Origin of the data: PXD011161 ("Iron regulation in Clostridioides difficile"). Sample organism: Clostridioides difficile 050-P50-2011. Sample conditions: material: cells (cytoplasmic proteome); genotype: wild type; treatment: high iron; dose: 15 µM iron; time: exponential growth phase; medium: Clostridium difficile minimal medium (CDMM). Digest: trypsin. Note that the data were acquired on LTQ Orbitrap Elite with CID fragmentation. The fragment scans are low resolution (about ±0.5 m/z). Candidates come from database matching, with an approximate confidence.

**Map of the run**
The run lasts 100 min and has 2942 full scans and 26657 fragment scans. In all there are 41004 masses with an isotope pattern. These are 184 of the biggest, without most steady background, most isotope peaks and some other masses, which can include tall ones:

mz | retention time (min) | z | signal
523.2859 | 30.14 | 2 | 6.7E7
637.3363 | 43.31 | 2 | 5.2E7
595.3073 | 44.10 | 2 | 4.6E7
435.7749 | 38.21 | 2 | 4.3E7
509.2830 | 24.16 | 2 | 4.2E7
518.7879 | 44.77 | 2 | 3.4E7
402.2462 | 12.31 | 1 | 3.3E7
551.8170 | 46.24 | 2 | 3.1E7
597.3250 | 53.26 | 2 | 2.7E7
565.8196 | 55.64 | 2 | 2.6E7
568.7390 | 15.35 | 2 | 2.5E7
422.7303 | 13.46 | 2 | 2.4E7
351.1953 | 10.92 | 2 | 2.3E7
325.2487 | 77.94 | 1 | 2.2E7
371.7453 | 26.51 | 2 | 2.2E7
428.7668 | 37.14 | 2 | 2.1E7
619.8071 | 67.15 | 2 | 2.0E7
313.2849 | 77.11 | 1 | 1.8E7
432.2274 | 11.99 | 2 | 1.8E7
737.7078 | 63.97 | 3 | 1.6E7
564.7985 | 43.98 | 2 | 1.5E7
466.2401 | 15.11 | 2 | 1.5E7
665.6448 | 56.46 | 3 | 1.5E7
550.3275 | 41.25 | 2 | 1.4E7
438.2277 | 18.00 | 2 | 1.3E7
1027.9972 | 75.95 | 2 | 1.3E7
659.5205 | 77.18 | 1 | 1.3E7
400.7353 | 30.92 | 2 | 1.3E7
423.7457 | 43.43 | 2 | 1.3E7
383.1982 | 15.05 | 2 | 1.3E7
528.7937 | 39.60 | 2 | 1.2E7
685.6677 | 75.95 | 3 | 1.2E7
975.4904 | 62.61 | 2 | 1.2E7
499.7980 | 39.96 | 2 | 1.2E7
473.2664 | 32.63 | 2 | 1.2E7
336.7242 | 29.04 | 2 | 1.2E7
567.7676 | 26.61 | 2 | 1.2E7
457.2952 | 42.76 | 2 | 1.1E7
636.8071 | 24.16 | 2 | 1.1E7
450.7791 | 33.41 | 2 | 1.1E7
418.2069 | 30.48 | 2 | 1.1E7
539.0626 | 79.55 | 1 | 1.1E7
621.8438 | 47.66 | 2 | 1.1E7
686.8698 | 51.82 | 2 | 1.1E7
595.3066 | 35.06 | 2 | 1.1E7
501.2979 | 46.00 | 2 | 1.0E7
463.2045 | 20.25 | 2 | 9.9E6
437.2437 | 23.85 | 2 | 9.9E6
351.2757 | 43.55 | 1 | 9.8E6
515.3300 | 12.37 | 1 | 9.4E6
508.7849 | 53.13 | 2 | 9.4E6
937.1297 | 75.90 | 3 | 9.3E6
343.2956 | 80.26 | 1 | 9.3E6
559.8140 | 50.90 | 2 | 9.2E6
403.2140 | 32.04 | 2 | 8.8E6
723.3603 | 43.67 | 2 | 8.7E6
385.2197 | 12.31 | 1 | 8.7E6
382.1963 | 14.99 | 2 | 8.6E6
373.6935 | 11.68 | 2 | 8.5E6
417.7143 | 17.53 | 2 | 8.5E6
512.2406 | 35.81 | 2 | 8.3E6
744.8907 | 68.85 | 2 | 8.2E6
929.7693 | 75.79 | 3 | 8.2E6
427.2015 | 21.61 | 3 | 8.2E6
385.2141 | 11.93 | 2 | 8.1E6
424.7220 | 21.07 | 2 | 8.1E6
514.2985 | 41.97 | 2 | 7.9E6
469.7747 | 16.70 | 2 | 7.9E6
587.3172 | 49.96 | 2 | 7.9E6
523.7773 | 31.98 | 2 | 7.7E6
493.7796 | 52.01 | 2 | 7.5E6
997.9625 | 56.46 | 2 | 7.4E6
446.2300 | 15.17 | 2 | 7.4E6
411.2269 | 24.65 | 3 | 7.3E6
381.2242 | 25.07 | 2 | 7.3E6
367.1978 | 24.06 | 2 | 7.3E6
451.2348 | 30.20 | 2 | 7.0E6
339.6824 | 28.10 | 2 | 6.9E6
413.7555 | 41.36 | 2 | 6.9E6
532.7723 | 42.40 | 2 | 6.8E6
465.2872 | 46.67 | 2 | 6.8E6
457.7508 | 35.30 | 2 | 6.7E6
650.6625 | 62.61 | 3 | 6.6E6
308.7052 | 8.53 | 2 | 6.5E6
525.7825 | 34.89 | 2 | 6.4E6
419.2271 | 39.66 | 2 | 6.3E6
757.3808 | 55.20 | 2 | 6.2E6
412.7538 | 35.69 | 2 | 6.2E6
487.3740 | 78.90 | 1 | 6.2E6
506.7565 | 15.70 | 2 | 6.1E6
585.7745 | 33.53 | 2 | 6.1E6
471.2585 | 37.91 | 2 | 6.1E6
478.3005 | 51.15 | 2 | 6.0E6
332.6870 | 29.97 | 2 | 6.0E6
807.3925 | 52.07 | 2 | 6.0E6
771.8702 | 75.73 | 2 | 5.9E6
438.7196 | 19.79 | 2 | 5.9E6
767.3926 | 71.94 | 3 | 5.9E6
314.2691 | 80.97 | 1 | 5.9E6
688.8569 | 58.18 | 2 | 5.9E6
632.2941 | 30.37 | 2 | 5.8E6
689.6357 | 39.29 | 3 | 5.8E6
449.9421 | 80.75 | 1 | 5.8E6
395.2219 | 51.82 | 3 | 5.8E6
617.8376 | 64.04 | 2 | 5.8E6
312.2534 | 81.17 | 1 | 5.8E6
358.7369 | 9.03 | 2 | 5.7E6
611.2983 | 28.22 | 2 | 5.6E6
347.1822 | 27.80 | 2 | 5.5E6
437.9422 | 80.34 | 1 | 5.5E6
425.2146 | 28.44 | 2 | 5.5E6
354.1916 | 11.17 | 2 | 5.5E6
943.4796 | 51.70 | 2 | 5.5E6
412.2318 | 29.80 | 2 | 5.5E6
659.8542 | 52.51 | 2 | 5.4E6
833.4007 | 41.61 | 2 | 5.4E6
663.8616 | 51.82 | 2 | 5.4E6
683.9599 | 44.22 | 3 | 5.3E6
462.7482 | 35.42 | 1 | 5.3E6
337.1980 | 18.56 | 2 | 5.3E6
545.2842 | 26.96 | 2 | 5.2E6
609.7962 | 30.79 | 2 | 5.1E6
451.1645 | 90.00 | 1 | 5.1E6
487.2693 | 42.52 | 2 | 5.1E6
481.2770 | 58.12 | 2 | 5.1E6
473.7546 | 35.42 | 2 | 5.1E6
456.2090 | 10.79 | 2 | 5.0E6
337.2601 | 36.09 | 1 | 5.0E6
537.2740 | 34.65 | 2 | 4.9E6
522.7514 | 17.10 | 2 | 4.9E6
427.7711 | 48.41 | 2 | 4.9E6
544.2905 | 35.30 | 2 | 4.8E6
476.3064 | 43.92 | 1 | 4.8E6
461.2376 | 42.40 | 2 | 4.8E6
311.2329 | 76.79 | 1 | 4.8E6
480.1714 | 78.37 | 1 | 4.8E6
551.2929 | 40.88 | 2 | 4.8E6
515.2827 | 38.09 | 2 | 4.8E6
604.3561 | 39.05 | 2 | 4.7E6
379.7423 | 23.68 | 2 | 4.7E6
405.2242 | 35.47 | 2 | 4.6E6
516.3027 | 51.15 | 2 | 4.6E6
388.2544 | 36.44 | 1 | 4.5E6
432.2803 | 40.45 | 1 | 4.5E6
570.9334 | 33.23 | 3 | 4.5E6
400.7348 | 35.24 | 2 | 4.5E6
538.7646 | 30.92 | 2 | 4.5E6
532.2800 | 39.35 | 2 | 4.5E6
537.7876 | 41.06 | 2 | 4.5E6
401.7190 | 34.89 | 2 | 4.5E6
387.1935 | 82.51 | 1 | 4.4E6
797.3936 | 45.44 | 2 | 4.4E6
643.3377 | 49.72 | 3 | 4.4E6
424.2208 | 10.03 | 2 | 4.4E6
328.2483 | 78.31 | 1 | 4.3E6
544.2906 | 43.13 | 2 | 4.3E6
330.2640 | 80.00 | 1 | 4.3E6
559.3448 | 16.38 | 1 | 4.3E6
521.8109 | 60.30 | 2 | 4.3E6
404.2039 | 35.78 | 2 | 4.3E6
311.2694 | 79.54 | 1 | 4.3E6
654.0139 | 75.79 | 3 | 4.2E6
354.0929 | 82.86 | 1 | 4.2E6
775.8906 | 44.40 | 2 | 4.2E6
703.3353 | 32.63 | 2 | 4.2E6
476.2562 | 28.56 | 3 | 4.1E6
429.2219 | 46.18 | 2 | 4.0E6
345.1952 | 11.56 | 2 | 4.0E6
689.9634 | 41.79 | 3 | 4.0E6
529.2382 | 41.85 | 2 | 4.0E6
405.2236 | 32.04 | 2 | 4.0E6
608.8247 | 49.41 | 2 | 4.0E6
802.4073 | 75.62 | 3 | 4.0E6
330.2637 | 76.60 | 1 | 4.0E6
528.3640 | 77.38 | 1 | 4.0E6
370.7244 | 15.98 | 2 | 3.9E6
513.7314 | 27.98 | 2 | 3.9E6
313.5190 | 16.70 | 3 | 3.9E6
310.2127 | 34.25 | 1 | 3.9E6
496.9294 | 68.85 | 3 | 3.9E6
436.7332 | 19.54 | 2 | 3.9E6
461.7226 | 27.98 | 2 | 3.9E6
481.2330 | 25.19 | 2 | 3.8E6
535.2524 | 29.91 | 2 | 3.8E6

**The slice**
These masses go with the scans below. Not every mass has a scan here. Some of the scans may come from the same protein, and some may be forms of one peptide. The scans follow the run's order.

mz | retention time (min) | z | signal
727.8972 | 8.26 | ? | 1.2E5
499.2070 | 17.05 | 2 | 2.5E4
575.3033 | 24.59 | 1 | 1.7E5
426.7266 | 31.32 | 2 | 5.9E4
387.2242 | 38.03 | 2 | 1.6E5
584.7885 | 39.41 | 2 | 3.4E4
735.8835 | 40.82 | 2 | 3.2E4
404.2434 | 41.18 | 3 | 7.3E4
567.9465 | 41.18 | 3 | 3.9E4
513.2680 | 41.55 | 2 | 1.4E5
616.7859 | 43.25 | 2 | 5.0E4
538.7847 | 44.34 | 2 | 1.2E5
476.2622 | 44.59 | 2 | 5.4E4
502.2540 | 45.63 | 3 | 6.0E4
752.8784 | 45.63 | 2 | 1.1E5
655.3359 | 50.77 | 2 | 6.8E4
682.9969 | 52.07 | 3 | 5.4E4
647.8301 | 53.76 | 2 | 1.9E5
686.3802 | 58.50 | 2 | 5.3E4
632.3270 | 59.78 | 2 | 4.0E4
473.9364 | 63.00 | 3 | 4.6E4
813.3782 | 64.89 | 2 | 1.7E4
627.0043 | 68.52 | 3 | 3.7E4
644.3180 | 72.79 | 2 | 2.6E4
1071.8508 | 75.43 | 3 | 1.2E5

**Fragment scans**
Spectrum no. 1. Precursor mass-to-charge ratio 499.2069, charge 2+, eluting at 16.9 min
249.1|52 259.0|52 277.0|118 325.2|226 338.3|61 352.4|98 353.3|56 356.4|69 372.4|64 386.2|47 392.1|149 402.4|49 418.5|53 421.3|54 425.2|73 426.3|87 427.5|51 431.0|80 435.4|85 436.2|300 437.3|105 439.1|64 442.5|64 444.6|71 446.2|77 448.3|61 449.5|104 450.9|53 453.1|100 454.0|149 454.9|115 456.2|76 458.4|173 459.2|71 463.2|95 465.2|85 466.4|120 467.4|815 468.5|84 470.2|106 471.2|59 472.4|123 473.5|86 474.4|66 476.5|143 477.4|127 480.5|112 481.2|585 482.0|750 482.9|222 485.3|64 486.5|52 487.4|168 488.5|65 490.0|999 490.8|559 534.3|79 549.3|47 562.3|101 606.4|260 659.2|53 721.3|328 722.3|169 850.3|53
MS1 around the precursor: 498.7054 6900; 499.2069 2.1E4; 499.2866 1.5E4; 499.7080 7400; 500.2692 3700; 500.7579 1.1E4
Candidate: M(ox)EDGINM(ox)R (prob. 99%)
Fragment ions:
- 249.1: a2
- 259.0: b2-H2O
- 277.0: b2
- 392.1: b3
- 436.2: y3
- 437.3: y3 iso1
- 490.0: parent-H2O++
- 534.3: a5
- 549.3: y4
- 562.3: b5
- 606.4: y5
- 659.2: b6-NH3
- 721.3: y6
- 722.3: y6 iso1
- 850.3: y7

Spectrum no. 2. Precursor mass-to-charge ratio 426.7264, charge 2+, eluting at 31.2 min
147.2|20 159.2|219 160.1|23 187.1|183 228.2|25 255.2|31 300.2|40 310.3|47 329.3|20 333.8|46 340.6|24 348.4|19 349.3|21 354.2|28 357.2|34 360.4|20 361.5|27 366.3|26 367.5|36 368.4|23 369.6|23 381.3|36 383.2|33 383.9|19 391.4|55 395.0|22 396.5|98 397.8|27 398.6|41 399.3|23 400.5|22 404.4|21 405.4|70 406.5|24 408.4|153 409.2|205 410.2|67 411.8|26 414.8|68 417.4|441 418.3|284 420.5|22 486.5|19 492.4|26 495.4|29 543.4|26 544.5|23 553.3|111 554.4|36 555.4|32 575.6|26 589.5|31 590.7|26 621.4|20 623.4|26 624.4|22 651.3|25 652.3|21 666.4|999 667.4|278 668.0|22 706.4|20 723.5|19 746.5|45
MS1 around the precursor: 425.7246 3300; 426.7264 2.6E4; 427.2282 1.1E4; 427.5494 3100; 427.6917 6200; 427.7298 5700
Candidate: SVLNEYK (prob. 55%); or something unlisted (prob. 45%)
Fragment ions:
- 147.2: y1
- 159.2: a2
- 187.1: b2
- 300.2: b3
- 310.3: y2
- 417.4: parent-H2O++
- 543.4: b5
- 553.3: y4
- 554.4: y4 iso1
- 666.4: y5
- 667.4: y5 iso1
- 706.4: b6

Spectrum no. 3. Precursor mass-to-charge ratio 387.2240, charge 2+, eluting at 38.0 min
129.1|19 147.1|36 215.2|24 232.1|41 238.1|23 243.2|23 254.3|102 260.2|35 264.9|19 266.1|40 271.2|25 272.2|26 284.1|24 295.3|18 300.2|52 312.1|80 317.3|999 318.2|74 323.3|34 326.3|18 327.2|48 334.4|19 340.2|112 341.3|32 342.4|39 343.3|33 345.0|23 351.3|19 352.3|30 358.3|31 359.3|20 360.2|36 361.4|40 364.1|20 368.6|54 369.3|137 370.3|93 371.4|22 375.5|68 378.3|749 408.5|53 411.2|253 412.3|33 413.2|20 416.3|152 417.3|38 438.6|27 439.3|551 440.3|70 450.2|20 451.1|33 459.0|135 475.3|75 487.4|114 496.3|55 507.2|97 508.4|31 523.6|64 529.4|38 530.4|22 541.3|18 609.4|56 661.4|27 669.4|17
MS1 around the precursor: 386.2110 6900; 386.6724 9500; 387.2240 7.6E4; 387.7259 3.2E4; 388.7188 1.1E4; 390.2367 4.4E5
Candidate: EDIVGLK (prob. 90%)
Fragment ions:
- 147.1: y1
- 243.2: y2-NH3
- 260.2: y2
- 300.2: y3-NH3
- 317.3: y3
- 340.2: b3-H2O
- 378.3: parent-H2O++
- 416.3: y4
- 417.3: y4 iso1
- 439.3: b4-H2O
- 440.3: b4-H2O iso1
- 496.3: b5-H2O
- 529.4: y5
- 609.4: b6-H2O

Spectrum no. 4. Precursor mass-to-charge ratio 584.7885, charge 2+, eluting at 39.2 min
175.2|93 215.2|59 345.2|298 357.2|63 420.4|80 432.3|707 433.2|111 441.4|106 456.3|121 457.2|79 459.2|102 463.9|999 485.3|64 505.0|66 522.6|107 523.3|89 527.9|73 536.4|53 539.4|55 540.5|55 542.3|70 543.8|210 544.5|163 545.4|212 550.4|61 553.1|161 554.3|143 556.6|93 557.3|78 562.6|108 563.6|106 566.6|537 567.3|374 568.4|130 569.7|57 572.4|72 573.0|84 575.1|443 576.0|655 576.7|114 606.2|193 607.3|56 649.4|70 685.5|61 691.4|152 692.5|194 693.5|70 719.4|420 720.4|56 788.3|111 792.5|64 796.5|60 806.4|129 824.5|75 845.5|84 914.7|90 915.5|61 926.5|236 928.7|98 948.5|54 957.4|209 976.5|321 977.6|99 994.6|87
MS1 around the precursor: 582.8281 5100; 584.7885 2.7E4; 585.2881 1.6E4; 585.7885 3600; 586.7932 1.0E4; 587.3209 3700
Candidate: EISM(ox)M(ox)ISGIR (prob. 99%)
Fragment ions:
- 175.2: y1
- 215.2: a2
- 345.2: y3
- 420.4: y7++
- 432.3: y4
- 433.2: y4 iso1
- 459.2: b4-H2O
- 463.9: y8++
- 545.4: y5
- 576.0: parent-H2O++
- 606.2: b5-H2O
- 692.5: y6
- 693.5: y6 iso1
- 719.4: b6-H2O
- 796.5: a7
- 806.4: b7-H2O
- 824.5: b7
- 926.5: y8
- 976.5: b9-H2O
- 977.6: b9-H2O iso1
- 994.6: b9

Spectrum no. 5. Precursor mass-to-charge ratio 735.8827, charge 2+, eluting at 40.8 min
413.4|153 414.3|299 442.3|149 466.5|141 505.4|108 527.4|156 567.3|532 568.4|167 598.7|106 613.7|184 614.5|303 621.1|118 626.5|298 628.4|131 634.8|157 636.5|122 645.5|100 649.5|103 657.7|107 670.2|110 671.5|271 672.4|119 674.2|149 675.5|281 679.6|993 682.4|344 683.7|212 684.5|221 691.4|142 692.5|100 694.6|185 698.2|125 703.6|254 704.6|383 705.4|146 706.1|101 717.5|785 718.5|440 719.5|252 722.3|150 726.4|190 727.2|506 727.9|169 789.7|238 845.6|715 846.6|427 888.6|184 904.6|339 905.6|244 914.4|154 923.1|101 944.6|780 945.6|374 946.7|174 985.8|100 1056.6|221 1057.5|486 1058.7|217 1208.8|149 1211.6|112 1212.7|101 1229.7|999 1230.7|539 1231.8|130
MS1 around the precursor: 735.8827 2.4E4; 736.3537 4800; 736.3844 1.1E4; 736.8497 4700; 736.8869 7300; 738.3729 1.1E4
Candidate: IKGDIVYDTYQR (prob. 99%)
Fragment ions:
- 414.3: b4
- 466.5: y3
- 527.4: b5
- 567.3: y4
- 568.4: y4 iso1
- 626.5: b6
- 679.6: y11++
- 682.4: y5
- 727.2: parent-H2O++
- 845.6: y6
- 846.6: y6 iso1
- 904.6: b8
- 905.6: b8 iso1
- 944.6: y7
- 945.6: y7 iso1
- 1057.5: y8
- 1058.7: y8 iso1
- 1211.6: y10-H2O
- 1229.7: y10
- 1230.7: y10 iso1

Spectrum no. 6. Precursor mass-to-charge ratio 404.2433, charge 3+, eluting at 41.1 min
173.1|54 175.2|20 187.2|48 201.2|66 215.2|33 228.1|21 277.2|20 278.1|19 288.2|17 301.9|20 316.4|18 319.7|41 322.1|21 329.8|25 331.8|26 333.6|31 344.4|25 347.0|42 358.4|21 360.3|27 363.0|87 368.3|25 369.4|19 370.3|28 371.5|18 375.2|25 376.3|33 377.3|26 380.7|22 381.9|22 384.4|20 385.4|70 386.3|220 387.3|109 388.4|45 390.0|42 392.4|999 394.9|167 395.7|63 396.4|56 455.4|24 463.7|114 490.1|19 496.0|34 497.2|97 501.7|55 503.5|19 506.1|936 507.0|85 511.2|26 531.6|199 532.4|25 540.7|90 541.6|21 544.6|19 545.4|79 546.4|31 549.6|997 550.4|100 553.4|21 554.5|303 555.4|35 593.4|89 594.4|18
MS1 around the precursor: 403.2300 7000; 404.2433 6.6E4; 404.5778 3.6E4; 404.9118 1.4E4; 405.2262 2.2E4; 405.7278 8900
Candidate: LSTNHITLIAK (prob. 95%)
Fragment ions:
- 173.1: a2
- 506.1: y9++
- 545.4: y5
- 546.4: y5 iso1
- 549.6: y10++
- 553.4: b5

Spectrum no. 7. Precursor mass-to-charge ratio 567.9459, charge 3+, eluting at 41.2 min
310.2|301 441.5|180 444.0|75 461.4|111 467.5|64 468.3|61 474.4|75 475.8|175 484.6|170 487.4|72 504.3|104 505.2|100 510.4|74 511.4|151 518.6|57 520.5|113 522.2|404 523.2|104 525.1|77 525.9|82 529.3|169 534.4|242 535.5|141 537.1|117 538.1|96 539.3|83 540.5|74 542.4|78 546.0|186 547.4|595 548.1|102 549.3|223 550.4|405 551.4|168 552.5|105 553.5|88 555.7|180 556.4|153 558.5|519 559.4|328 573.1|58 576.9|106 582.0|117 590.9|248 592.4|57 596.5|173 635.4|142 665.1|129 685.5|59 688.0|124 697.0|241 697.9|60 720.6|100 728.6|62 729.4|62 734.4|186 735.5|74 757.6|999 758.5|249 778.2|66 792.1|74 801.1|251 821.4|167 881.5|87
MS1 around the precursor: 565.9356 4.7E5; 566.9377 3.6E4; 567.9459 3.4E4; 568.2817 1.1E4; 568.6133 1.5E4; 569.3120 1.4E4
Candidate: TSGQHPGGVM(ox)VIPDYK (prob. 99%)
Fragment ions:
- 310.2: y2
- 475.8: b10-H2O++
- 504.3: y4-H2O
- 510.4: y9-H2O++
- 511.4: b5
- 522.2: y4
- 523.2: y4 iso1
- 534.4: b11++ or y15+++
- 582.0: b12-H2O++
- 590.9: b12++
- 596.5: y11++
- 635.4: y5
- 665.1: y12++
- 688.0: b14-H2O++
- 697.0: b14++
- 734.4: y6
- 735.5: y6 iso1
- 757.6: y14++
- 801.1: y15++
- 821.4: b9
- 881.5: y7

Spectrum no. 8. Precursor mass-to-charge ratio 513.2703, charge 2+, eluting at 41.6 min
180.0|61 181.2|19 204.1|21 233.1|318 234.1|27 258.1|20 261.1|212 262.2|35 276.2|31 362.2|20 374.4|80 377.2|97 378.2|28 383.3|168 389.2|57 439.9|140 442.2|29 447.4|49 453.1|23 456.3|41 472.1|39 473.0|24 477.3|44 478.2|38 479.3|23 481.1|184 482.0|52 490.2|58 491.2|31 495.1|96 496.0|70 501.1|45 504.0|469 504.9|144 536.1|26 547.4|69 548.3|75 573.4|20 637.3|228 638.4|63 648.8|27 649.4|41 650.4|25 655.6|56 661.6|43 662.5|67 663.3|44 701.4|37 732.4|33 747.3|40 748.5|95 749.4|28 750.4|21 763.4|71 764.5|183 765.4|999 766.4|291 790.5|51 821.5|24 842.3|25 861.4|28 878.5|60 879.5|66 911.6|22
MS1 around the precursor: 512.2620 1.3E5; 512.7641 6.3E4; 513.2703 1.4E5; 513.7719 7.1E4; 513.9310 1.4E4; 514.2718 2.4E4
Candidate: FLQM(ox)LTEK (prob. 99%)
Fragment ions:
- 233.1: a2
- 261.1: b2
- 276.2: y2
- 377.2: y3
- 378.2: y3 iso1
- 383.3: y6++
- 389.2: b3
- 439.9: y7++
- 504.0: parent-H2O++
- 637.3: y5
- 638.4: y5 iso1
- 649.4: b5
- 732.4: b6-H2O
- 747.3: y6-H2O
- 748.5: y6-NH3
- 749.4: y6-NH3 iso1
- 750.4: b6
- 765.4: y6
- 766.4: y6 iso1
- 878.5: y7
- 879.5: b7

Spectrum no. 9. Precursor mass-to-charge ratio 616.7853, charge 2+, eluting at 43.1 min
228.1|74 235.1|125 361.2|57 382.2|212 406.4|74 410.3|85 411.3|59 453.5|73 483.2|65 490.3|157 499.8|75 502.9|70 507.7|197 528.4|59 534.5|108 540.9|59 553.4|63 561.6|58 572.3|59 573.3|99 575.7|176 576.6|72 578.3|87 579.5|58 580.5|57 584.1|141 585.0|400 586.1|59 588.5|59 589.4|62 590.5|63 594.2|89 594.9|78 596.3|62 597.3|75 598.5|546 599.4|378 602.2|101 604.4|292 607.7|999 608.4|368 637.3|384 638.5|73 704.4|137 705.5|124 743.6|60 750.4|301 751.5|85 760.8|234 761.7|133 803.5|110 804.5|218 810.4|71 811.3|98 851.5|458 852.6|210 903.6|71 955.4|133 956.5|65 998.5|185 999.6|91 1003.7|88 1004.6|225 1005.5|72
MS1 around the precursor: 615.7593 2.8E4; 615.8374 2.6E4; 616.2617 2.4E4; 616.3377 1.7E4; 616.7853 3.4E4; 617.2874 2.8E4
Candidate: M(ox)SFTIM(ox)ESVR (prob. 99%)
Fragment ions:
- 235.1: b2
- 361.2: y3
- 382.2: b3
- 483.2: b4
- 490.3: y4
- 499.8: y8++
- 578.3: b5-H2O
- 596.3: b5
- 607.7: parent-H2O++
- 637.3: y5
- 638.5: y5 iso1
- 750.4: y6
- 751.5: y6 iso1
- 851.5: y7
- 852.6: y7 iso1
- 998.5: y8
- 999.6: y8 iso1

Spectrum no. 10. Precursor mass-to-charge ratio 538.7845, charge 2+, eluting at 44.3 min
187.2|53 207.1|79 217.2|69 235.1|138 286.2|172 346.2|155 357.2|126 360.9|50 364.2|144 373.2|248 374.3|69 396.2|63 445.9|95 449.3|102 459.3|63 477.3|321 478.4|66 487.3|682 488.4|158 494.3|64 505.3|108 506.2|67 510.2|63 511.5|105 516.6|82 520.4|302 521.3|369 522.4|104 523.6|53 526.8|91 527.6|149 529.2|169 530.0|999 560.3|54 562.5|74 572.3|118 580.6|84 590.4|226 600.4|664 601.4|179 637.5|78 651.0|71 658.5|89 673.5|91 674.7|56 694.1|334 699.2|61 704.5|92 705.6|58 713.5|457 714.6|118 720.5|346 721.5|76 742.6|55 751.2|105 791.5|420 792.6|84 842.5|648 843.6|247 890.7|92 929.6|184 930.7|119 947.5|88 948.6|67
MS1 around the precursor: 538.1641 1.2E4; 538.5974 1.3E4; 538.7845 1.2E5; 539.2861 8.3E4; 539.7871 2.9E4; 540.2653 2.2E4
Candidate: FSELINPEK (prob. 99%)
Fragment ions:
- 207.1: a2
- 217.2: b2-H2O
- 235.1: b2
- 346.2: b3-H2O
- 357.2: y6++
- 364.2: b3
- 373.2: y3
- 374.3: y3 iso1
- 449.3: a4
- 459.3: b4-H2O
- 477.3: b4
- 478.4: b4 iso1
- 487.3: y4
- 488.4: y4 iso1
- 530.0: parent-H2O++
- 572.3: b5-H2O
- 590.4: b5
- 600.4: y5
- 601.4: y5 iso1
- 704.5: b6
- 713.5: y6
- 714.6: y6 iso1
- 842.5: y7
- 843.6: y7 iso1
- 929.6: y8
- 930.7: y8 iso1

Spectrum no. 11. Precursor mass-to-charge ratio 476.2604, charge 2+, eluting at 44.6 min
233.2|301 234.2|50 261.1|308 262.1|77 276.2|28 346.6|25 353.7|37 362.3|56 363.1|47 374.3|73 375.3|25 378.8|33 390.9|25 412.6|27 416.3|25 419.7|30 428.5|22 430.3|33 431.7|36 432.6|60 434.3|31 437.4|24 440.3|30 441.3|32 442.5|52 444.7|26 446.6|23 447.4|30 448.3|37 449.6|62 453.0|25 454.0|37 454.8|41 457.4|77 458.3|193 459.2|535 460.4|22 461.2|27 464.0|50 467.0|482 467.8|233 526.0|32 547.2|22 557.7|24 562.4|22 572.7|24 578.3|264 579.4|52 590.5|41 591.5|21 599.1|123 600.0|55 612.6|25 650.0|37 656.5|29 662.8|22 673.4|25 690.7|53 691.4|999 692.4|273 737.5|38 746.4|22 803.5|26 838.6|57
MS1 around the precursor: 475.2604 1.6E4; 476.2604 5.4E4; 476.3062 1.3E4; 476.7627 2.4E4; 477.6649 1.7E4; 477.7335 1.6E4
Candidate: LFLTDTNK (prob. 95%)
Fragment ions:
- 233.2: a2
- 261.1: y2 or b2
- 362.3: y3
- 374.3: b3
- 375.3: b3 iso1
- 457.4: b4-H2O
- 458.3: b4-NH3
- 467.0: parent-H2O++
- 578.3: y5
- 579.4: y5 iso1
- 691.4: y6
- 692.4: y6 iso1

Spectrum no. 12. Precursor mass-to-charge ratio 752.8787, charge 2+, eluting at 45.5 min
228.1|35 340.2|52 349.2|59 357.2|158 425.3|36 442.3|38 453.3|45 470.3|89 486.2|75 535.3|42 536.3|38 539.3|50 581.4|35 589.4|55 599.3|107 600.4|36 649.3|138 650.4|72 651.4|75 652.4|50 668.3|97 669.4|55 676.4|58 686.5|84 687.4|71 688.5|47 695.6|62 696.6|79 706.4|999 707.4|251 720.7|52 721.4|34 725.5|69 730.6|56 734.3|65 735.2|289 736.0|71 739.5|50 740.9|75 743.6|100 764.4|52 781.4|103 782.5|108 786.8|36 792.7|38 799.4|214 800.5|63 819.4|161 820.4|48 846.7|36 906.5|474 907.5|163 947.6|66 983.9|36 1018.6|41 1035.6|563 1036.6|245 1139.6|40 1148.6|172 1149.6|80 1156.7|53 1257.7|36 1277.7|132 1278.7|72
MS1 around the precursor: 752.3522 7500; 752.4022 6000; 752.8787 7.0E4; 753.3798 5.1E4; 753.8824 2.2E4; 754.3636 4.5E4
Candidate: INEIESLGNDATTK (prob. 99%)
Fragment ions:
- 228.1: b2
- 340.2: b3-NH3
- 349.2: y3
- 357.2: b3
- 442.3: a4
- 453.3: b4-NH3
- 470.3: b4
- 535.3: y5
- 581.4: b5-H2O
- 599.3: b5
- 600.4: b5 iso1
- 649.3: y6
- 650.4: y6 iso1
- 668.3: b6-H2O
- 686.5: b6
- 706.4: y7
- 707.4: y7 iso1
- 781.4: b7-H2O
- 782.5: b7-NH3
- 799.4: b7
- 800.5: b7 iso1
- 819.4: y8
- 820.4: y8 iso1
- 906.5: y9
- 907.5: y9 iso1
- 1018.6: y10-NH3
- 1035.6: y10
- 1036.6: y10 iso1
- 1139.6: b11-NH3
- 1148.6: y11
- 1149.6: y11 iso1
- 1156.7: b11
- 1257.7: b12
- 1277.7: y12
- 1278.7: y12 iso1

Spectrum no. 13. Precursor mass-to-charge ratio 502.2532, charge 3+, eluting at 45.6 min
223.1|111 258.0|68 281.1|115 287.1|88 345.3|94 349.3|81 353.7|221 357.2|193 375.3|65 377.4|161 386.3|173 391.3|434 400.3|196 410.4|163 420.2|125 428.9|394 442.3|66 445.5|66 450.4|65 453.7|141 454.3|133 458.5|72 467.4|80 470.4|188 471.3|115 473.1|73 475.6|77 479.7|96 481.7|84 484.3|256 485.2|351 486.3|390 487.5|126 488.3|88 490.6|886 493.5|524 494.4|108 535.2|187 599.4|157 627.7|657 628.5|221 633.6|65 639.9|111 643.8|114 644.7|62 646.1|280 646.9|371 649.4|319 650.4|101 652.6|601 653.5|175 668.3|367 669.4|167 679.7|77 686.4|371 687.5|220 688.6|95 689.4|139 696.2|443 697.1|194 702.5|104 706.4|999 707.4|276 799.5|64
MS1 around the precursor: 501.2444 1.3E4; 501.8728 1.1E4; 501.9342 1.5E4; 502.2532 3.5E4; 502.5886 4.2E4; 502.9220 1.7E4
The same neutral mass as scan 12, in a different charge state and at about the same time. Shared peaks include that scan's b3, b5, b6, b7, y3, y5, y6 and y7.
Candidate: INEIESLGNDATTK (prob. 99%)
Fragment ions:
- 349.3: y3
- 353.7: y7++
- 357.2: b3
- 391.3: b7-H2O++
- 400.3: b7++
- 410.4: y8++
- 420.2: y4
- 428.9: b8++
- 442.3: a4
- 453.7: y9++
- 535.2: y5
- 599.4: b5
- 649.4: y6
- 650.4: y6 iso1
- 686.4: b6
- 696.2: y13++
- 706.4: y7
- 707.4: y7 iso1
- 799.5: b7

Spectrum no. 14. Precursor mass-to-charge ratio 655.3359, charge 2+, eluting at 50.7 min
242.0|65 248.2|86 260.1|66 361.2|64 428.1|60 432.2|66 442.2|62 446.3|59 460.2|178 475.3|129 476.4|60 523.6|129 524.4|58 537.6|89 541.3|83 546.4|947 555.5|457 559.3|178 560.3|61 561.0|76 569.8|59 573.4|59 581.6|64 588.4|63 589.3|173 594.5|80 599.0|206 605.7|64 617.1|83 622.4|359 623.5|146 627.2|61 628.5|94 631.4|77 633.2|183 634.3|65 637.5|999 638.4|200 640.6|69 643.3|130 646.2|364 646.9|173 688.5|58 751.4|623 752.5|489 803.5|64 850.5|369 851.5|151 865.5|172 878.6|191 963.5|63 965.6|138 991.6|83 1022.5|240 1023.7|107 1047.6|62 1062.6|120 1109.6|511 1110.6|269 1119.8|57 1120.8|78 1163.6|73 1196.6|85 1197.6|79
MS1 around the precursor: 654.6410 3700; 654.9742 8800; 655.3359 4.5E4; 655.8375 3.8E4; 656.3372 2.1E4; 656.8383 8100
Candidate: LSSGDVEFNITK (prob. 99%)
Fragment ions:
- 248.2: y2
- 260.1: a3
- 361.2: y3
- 432.2: a5
- 442.2: b5-H2O
- 460.2: b5
- 475.3: y4
- 541.3: b6-H2O
- 546.4: y10-H2O++
- 555.5: y10++
- 559.3: b6
- 560.3: b6 iso1
- 599.0: y11++
- 622.4: y5
- 623.5: y5 iso1
- 646.2: parent-H2O++
- 688.5: b7
- 751.4: y6
- 850.5: y7
- 851.5: y7 iso1
- 965.6: y8
- 1022.5: y9
- 1062.6: b10
- 1109.6: y10
- 1110.6: y10 iso1
- 1163.6: b11
- 1196.6: y11
- 1197.6: y11 iso1

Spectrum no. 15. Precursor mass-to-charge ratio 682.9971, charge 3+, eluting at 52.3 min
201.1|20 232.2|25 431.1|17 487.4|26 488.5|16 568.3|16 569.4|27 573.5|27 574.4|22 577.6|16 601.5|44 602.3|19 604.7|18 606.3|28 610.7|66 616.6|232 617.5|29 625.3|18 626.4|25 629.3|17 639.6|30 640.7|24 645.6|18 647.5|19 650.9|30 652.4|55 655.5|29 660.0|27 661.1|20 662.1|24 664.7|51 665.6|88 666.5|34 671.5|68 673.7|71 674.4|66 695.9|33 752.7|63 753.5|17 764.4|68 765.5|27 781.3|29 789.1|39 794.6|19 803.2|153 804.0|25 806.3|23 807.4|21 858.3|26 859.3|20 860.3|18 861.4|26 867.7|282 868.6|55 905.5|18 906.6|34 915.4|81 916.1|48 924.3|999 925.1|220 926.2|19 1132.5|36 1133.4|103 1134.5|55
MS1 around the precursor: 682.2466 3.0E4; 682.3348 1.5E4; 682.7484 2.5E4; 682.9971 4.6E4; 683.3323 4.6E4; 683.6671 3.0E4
Candidate: TVIETLTNHGSLENM(ox)SER (prob. 99%)
Fragment ions:
- 616.6: y16+++
- 652.4: y5
- 695.9: y12++
- 781.3: y6
- 803.2: y14++
- 867.7: y15++
- 915.4: y16-H2O++ or y16-NH3++
- 924.3: y16++

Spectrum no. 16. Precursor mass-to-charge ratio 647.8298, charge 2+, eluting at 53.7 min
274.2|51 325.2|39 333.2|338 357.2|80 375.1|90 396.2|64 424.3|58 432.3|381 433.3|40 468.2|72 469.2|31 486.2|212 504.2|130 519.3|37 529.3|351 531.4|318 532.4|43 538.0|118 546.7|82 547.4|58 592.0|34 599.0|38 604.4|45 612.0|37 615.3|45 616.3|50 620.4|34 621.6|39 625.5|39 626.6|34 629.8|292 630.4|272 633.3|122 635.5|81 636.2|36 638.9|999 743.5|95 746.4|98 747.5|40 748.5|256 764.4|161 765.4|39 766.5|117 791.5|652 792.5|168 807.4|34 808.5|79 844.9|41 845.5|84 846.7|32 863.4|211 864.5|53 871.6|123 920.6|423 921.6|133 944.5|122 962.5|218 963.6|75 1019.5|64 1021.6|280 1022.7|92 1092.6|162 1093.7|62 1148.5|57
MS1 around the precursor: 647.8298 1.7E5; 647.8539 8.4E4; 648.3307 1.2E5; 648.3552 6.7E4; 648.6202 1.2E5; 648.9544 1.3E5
Candidate: SDATEFIVVGEK (prob. 99%)
Fragment ions:
- 274.2: b3
- 333.2: y3
- 357.2: b4-H2O
- 375.1: b4
- 432.3: y4
- 433.3: y4 iso1
- 486.2: b5-H2O
- 504.2: b5
- 531.4: y5
- 532.4: y5 iso1
- 538.0: y10-H2O++
- 604.4: y11++
- 633.3: b6-H2O
- 638.9: parent-H2O++
- 746.4: b7-H2O
- 747.5: b7-H2O iso1
- 764.4: b7
- 765.4: b7 iso1
- 791.5: y7
- 792.5: y7 iso1
- 845.5: b8-H2O
- 846.7: b8-H2O iso1
- 863.4: b8
- 864.5: b8 iso1
- 920.6: y8
- 921.6: y8 iso1
- 944.5: b9-H2O
- 962.5: b9
- 963.6: b9 iso1
- 1019.5: b10
- 1021.6: y9
- 1022.7: y9 iso1
- 1092.6: y10
- 1093.7: y10 iso1
- 1148.5: b11

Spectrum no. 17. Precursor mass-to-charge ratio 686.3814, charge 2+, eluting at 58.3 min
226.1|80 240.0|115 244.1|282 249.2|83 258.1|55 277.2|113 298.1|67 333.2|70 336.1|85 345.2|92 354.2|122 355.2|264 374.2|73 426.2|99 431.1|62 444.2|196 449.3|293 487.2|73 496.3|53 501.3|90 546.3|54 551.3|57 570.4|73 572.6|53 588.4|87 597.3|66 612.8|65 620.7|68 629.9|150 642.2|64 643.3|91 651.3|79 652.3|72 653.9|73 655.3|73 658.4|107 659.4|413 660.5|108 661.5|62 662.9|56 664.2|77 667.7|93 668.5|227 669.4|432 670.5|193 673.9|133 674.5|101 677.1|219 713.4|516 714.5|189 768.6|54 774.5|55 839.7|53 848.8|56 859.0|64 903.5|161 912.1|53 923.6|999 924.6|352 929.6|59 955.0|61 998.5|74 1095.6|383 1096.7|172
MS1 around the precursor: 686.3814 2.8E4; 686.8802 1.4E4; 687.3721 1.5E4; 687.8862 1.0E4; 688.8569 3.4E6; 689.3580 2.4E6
Candidate: IYGDPIPEIVQK (prob. 99%)
Fragment ions:
- 249.2: a2
- 258.1: y2-NH3
- 277.2: b2
- 374.2: y3
- 431.1: b4-H2O
- 449.3: b4
- 487.2: y4
- 546.3: b5
- 629.9: y11++
- 659.4: b6
- 660.5: b6 iso1
- 713.4: y6
- 714.5: y6 iso1
- 923.6: y8
- 924.6: y8 iso1
- 998.5: b9
- 1095.6: y10
- 1096.7: y10 iso1

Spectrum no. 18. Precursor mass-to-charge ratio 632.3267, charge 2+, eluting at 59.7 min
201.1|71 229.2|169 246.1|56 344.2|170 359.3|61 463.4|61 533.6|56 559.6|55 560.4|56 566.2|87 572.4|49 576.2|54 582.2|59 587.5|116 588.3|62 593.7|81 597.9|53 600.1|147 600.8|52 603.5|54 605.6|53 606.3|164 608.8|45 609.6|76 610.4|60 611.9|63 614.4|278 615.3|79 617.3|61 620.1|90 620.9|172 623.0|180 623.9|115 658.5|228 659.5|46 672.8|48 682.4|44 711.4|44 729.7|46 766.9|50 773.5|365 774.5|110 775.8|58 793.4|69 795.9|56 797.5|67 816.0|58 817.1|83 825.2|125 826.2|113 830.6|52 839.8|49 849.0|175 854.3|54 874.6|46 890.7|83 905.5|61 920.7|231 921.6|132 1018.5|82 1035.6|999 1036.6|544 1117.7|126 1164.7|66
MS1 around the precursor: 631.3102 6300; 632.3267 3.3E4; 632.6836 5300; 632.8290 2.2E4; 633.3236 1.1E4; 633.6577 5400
Candidate: VEDFDADLIVK (prob. 99%)
Fragment ions:
- 229.2: b2
- 246.1: y2
- 344.2: b3
- 359.3: y3
- 463.4: a4
- 587.5: y5
- 606.3: b5
- 658.5: y6
- 659.5: y6 iso1
- 773.5: y7
- 774.5: y7 iso1
- 905.5: b8
- 920.7: y8
- 921.6: y8 iso1
- 1018.5: b9
- 1035.6: y9
- 1036.6: y9 iso1
- 1117.7: b10
- 1164.7: y10

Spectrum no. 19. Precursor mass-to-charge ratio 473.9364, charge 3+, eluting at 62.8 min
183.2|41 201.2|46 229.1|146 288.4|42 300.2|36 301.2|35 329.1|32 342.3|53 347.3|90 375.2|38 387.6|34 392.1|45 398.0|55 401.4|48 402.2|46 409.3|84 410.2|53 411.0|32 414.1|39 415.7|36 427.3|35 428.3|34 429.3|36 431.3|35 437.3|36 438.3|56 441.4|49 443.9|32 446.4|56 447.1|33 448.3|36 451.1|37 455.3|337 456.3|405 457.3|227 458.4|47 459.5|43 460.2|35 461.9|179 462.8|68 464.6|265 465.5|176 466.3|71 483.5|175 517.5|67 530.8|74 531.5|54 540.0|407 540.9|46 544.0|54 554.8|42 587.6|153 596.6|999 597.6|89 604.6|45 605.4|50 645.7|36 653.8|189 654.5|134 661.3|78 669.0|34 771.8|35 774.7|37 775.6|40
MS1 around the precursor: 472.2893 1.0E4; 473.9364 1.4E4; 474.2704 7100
Candidate: LDILGHDGPTIIR (prob. 99%)
Fragment ions:
- 229.1: b2
- 342.3: b3
- 401.4: y3
- 455.3: b4
- 483.5: y9++
- 540.0: y10++
- 587.6: y11-H2O++
- 596.6: y11++
- 653.8: y12++

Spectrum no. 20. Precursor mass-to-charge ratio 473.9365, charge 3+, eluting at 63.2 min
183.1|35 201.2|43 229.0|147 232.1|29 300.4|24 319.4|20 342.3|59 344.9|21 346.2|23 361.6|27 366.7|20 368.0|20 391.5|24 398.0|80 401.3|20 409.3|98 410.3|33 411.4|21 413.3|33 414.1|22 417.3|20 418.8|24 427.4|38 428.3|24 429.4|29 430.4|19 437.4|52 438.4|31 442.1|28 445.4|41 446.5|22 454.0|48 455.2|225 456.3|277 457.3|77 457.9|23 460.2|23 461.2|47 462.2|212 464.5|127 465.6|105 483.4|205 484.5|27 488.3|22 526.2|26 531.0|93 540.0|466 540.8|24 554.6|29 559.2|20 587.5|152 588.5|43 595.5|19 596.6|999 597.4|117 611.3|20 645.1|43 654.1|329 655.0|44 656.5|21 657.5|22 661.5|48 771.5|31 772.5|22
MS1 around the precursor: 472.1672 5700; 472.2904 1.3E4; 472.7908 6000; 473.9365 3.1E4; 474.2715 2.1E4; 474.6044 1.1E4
Same precursor as scan 19 and at about the same time. The peaks in common include scan 19's b2, b4, y3, y9++, y10++, y11++ and y12++.
Candidate: LDILGHDGPTIIR (prob. 99%)
Fragment ions:
- 229.0: b2
- 398.0: y11+++
- 401.3: y3
- 455.2: b4
- 483.4: y9++
- 531.0: y10-H2O++
- 540.0: y10++
- 587.5: y11-H2O++
- 596.6: y11++
- 654.1: y12++
- 771.5: y7

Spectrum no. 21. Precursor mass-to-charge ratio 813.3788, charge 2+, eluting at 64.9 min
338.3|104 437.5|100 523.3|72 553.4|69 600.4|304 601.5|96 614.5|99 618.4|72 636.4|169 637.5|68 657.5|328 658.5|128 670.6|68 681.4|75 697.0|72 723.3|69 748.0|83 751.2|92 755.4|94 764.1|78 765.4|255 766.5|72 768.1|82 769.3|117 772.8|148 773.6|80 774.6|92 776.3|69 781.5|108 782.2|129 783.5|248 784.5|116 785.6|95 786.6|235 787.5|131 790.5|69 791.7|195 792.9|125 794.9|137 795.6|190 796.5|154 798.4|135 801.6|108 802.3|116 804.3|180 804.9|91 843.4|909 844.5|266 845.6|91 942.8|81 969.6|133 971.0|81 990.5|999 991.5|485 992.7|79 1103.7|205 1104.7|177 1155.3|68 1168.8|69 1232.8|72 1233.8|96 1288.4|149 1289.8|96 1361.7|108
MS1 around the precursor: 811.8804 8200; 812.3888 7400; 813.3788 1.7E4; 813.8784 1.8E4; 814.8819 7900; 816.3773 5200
Candidate: YTEELFGEGYVYR (prob. 99%)
Fragment ions:
- 338.3: y2
- 437.5: y3
- 523.3: b4
- 600.4: y4
- 601.5: y4 iso1
- 618.4: b5-H2O
- 636.4: b5
- 637.5: b5 iso1
- 657.5: y5
- 658.5: y5 iso1
- 681.4: y11++
- 765.4: b6-H2O
- 783.5: b6
- 784.5: b6 iso1
- 786.6: y6
- 787.5: y6 iso1
- 843.4: y7
- 844.5: y7 iso1
- 969.6: b8
- 990.5: y8
- 991.5: y8 iso1
- 1103.7: y9
- 1104.7: y9 iso1
- 1232.8: y10
- 1361.7: y11

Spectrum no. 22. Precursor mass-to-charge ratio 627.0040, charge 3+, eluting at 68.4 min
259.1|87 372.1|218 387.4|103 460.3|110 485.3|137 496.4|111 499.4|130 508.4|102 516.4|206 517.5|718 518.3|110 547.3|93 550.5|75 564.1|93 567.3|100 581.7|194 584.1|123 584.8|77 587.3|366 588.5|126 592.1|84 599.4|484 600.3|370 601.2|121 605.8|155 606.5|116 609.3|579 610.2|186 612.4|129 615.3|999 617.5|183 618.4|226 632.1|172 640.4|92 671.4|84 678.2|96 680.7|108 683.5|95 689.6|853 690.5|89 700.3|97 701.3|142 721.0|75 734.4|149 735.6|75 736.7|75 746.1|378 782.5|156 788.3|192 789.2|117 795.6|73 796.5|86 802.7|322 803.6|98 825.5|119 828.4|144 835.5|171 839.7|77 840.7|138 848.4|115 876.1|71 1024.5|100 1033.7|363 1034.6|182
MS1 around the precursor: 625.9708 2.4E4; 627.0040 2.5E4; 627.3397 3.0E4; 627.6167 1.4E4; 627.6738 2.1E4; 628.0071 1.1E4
Candidate: QM(ox)LLDTKPTTFAELVR (prob. 99%)
Fragment ions:
- 259.1: b2-NH3 or y4++
- 372.1: b3-NH3
- 387.4: y3
- 485.3: b4-NH3
- 516.4: y4
- 517.5: y9++
- 581.7: y10++
- 584.8: y15+++
- 587.3: y5
- 588.5: y5 iso1
- 599.4: b5-H2O
- 617.5: b5
- 632.1: y11++
- 689.6: y12++
- 700.3: b6-H2O
- 701.3: b6-NH3
- 734.4: y6
- 746.1: y13++
- 802.7: y14++
- 828.4: b7-H2O
- 835.5: y7
- 876.1: y15++
- 1033.7: y9
- 1034.6: y9 iso1

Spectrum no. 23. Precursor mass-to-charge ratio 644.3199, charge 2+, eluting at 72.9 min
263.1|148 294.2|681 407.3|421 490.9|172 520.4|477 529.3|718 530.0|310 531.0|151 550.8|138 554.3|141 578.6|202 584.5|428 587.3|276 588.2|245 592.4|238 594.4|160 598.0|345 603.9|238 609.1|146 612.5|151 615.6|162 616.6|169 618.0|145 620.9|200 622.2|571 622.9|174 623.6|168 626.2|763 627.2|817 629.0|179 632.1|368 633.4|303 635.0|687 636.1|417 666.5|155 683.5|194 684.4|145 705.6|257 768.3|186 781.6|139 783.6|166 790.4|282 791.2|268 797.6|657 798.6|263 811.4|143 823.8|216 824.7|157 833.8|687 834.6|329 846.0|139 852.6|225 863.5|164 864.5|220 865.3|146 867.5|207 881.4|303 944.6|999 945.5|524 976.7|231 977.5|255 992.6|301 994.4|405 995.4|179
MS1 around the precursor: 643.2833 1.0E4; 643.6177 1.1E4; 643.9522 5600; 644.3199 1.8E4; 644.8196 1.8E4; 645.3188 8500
Candidate: DDIM(ox)NYLIFK (prob. 99%)
Fragment ions:
- 294.2: y2
- 407.3: y3
- 520.4: y4
- 529.3: y8++
- 635.0: parent-H2O++
- 683.5: y5
- 768.3: b6
- 797.6: y6
- 798.6: y6 iso1
- 863.5: b7-H2O
- 881.4: b7
- 944.6: y7
- 945.5: y7 iso1
- 977.5: b8-NH3
- 994.4: b8
- 995.4: b8 iso1

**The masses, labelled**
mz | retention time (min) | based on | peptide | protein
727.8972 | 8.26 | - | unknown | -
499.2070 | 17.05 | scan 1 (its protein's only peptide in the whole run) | M(ox)EDGINM(ox)R | Iron ABC transporter permease (A0A9P3YSC1) (rests on one peptide)
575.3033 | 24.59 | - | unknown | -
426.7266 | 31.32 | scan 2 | SVLNEYK (uncertain) | polC, if the peptide is right
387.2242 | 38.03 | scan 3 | EDIVGLK | polC
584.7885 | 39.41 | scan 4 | EISM(ox)M(ox)ISGIR | polC
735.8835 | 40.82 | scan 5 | IKGDIVYDTYQR | polC
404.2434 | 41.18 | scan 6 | LSTNHITLIAK | polC
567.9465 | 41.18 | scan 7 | TSGQHPGGVM(ox)VIPDYK | polC
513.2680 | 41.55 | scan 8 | FLQM(ox)LTEK | polC
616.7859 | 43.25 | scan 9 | M(ox)SFTIM(ox)ESVR | polC
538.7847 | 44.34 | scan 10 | FSELINPEK | polC
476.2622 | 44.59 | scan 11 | LFLTDTNK | polC
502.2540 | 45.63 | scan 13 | INEIESLGNDATTK | polC
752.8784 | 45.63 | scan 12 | INEIESLGNDATTK | polC
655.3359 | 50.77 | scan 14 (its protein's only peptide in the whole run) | LSSGDVEFNITK | histidine kinase (A0AB74R630) (rests on one peptide)
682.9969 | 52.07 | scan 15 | TVIETLTNHGSLENM(ox)SER | polC
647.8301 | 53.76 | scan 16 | SDATEFIVVGEK | polC
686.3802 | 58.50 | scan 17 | IYGDPIPEIVQK | polC
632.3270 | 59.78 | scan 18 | VEDFDADLIVK | polC
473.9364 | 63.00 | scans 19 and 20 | LDILGHDGPTIIR | polC
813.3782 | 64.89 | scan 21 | YTEELFGEGYVYR | polC
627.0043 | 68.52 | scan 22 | QM(ox)LLDTKPTTFAELVR | polC
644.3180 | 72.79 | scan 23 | DDIM(ox)NYLIFK | polC
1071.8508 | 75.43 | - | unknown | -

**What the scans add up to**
- Scans 3, 4, 5, 6, 7, 8, 9, 10, 11, 12, 13, 15, 16, 17, 18, 19, 20, 21, 22 and 23: 18 peptides of DNA polymerase III PolC-type (polC, A0A9P3WRU0). These scans cover residues 274-281, 296-317, 452-460, 576-583, 603-613, 829-840, 976-988, 1033-1048, 1084-1096, 1152-1167, 1188-1194, 1201-1210, 1216-1225, 1293-1303, 1312-1325, 1354-1365 and 1409-1426 of its 1432 residues. Scan 2 may belong here too.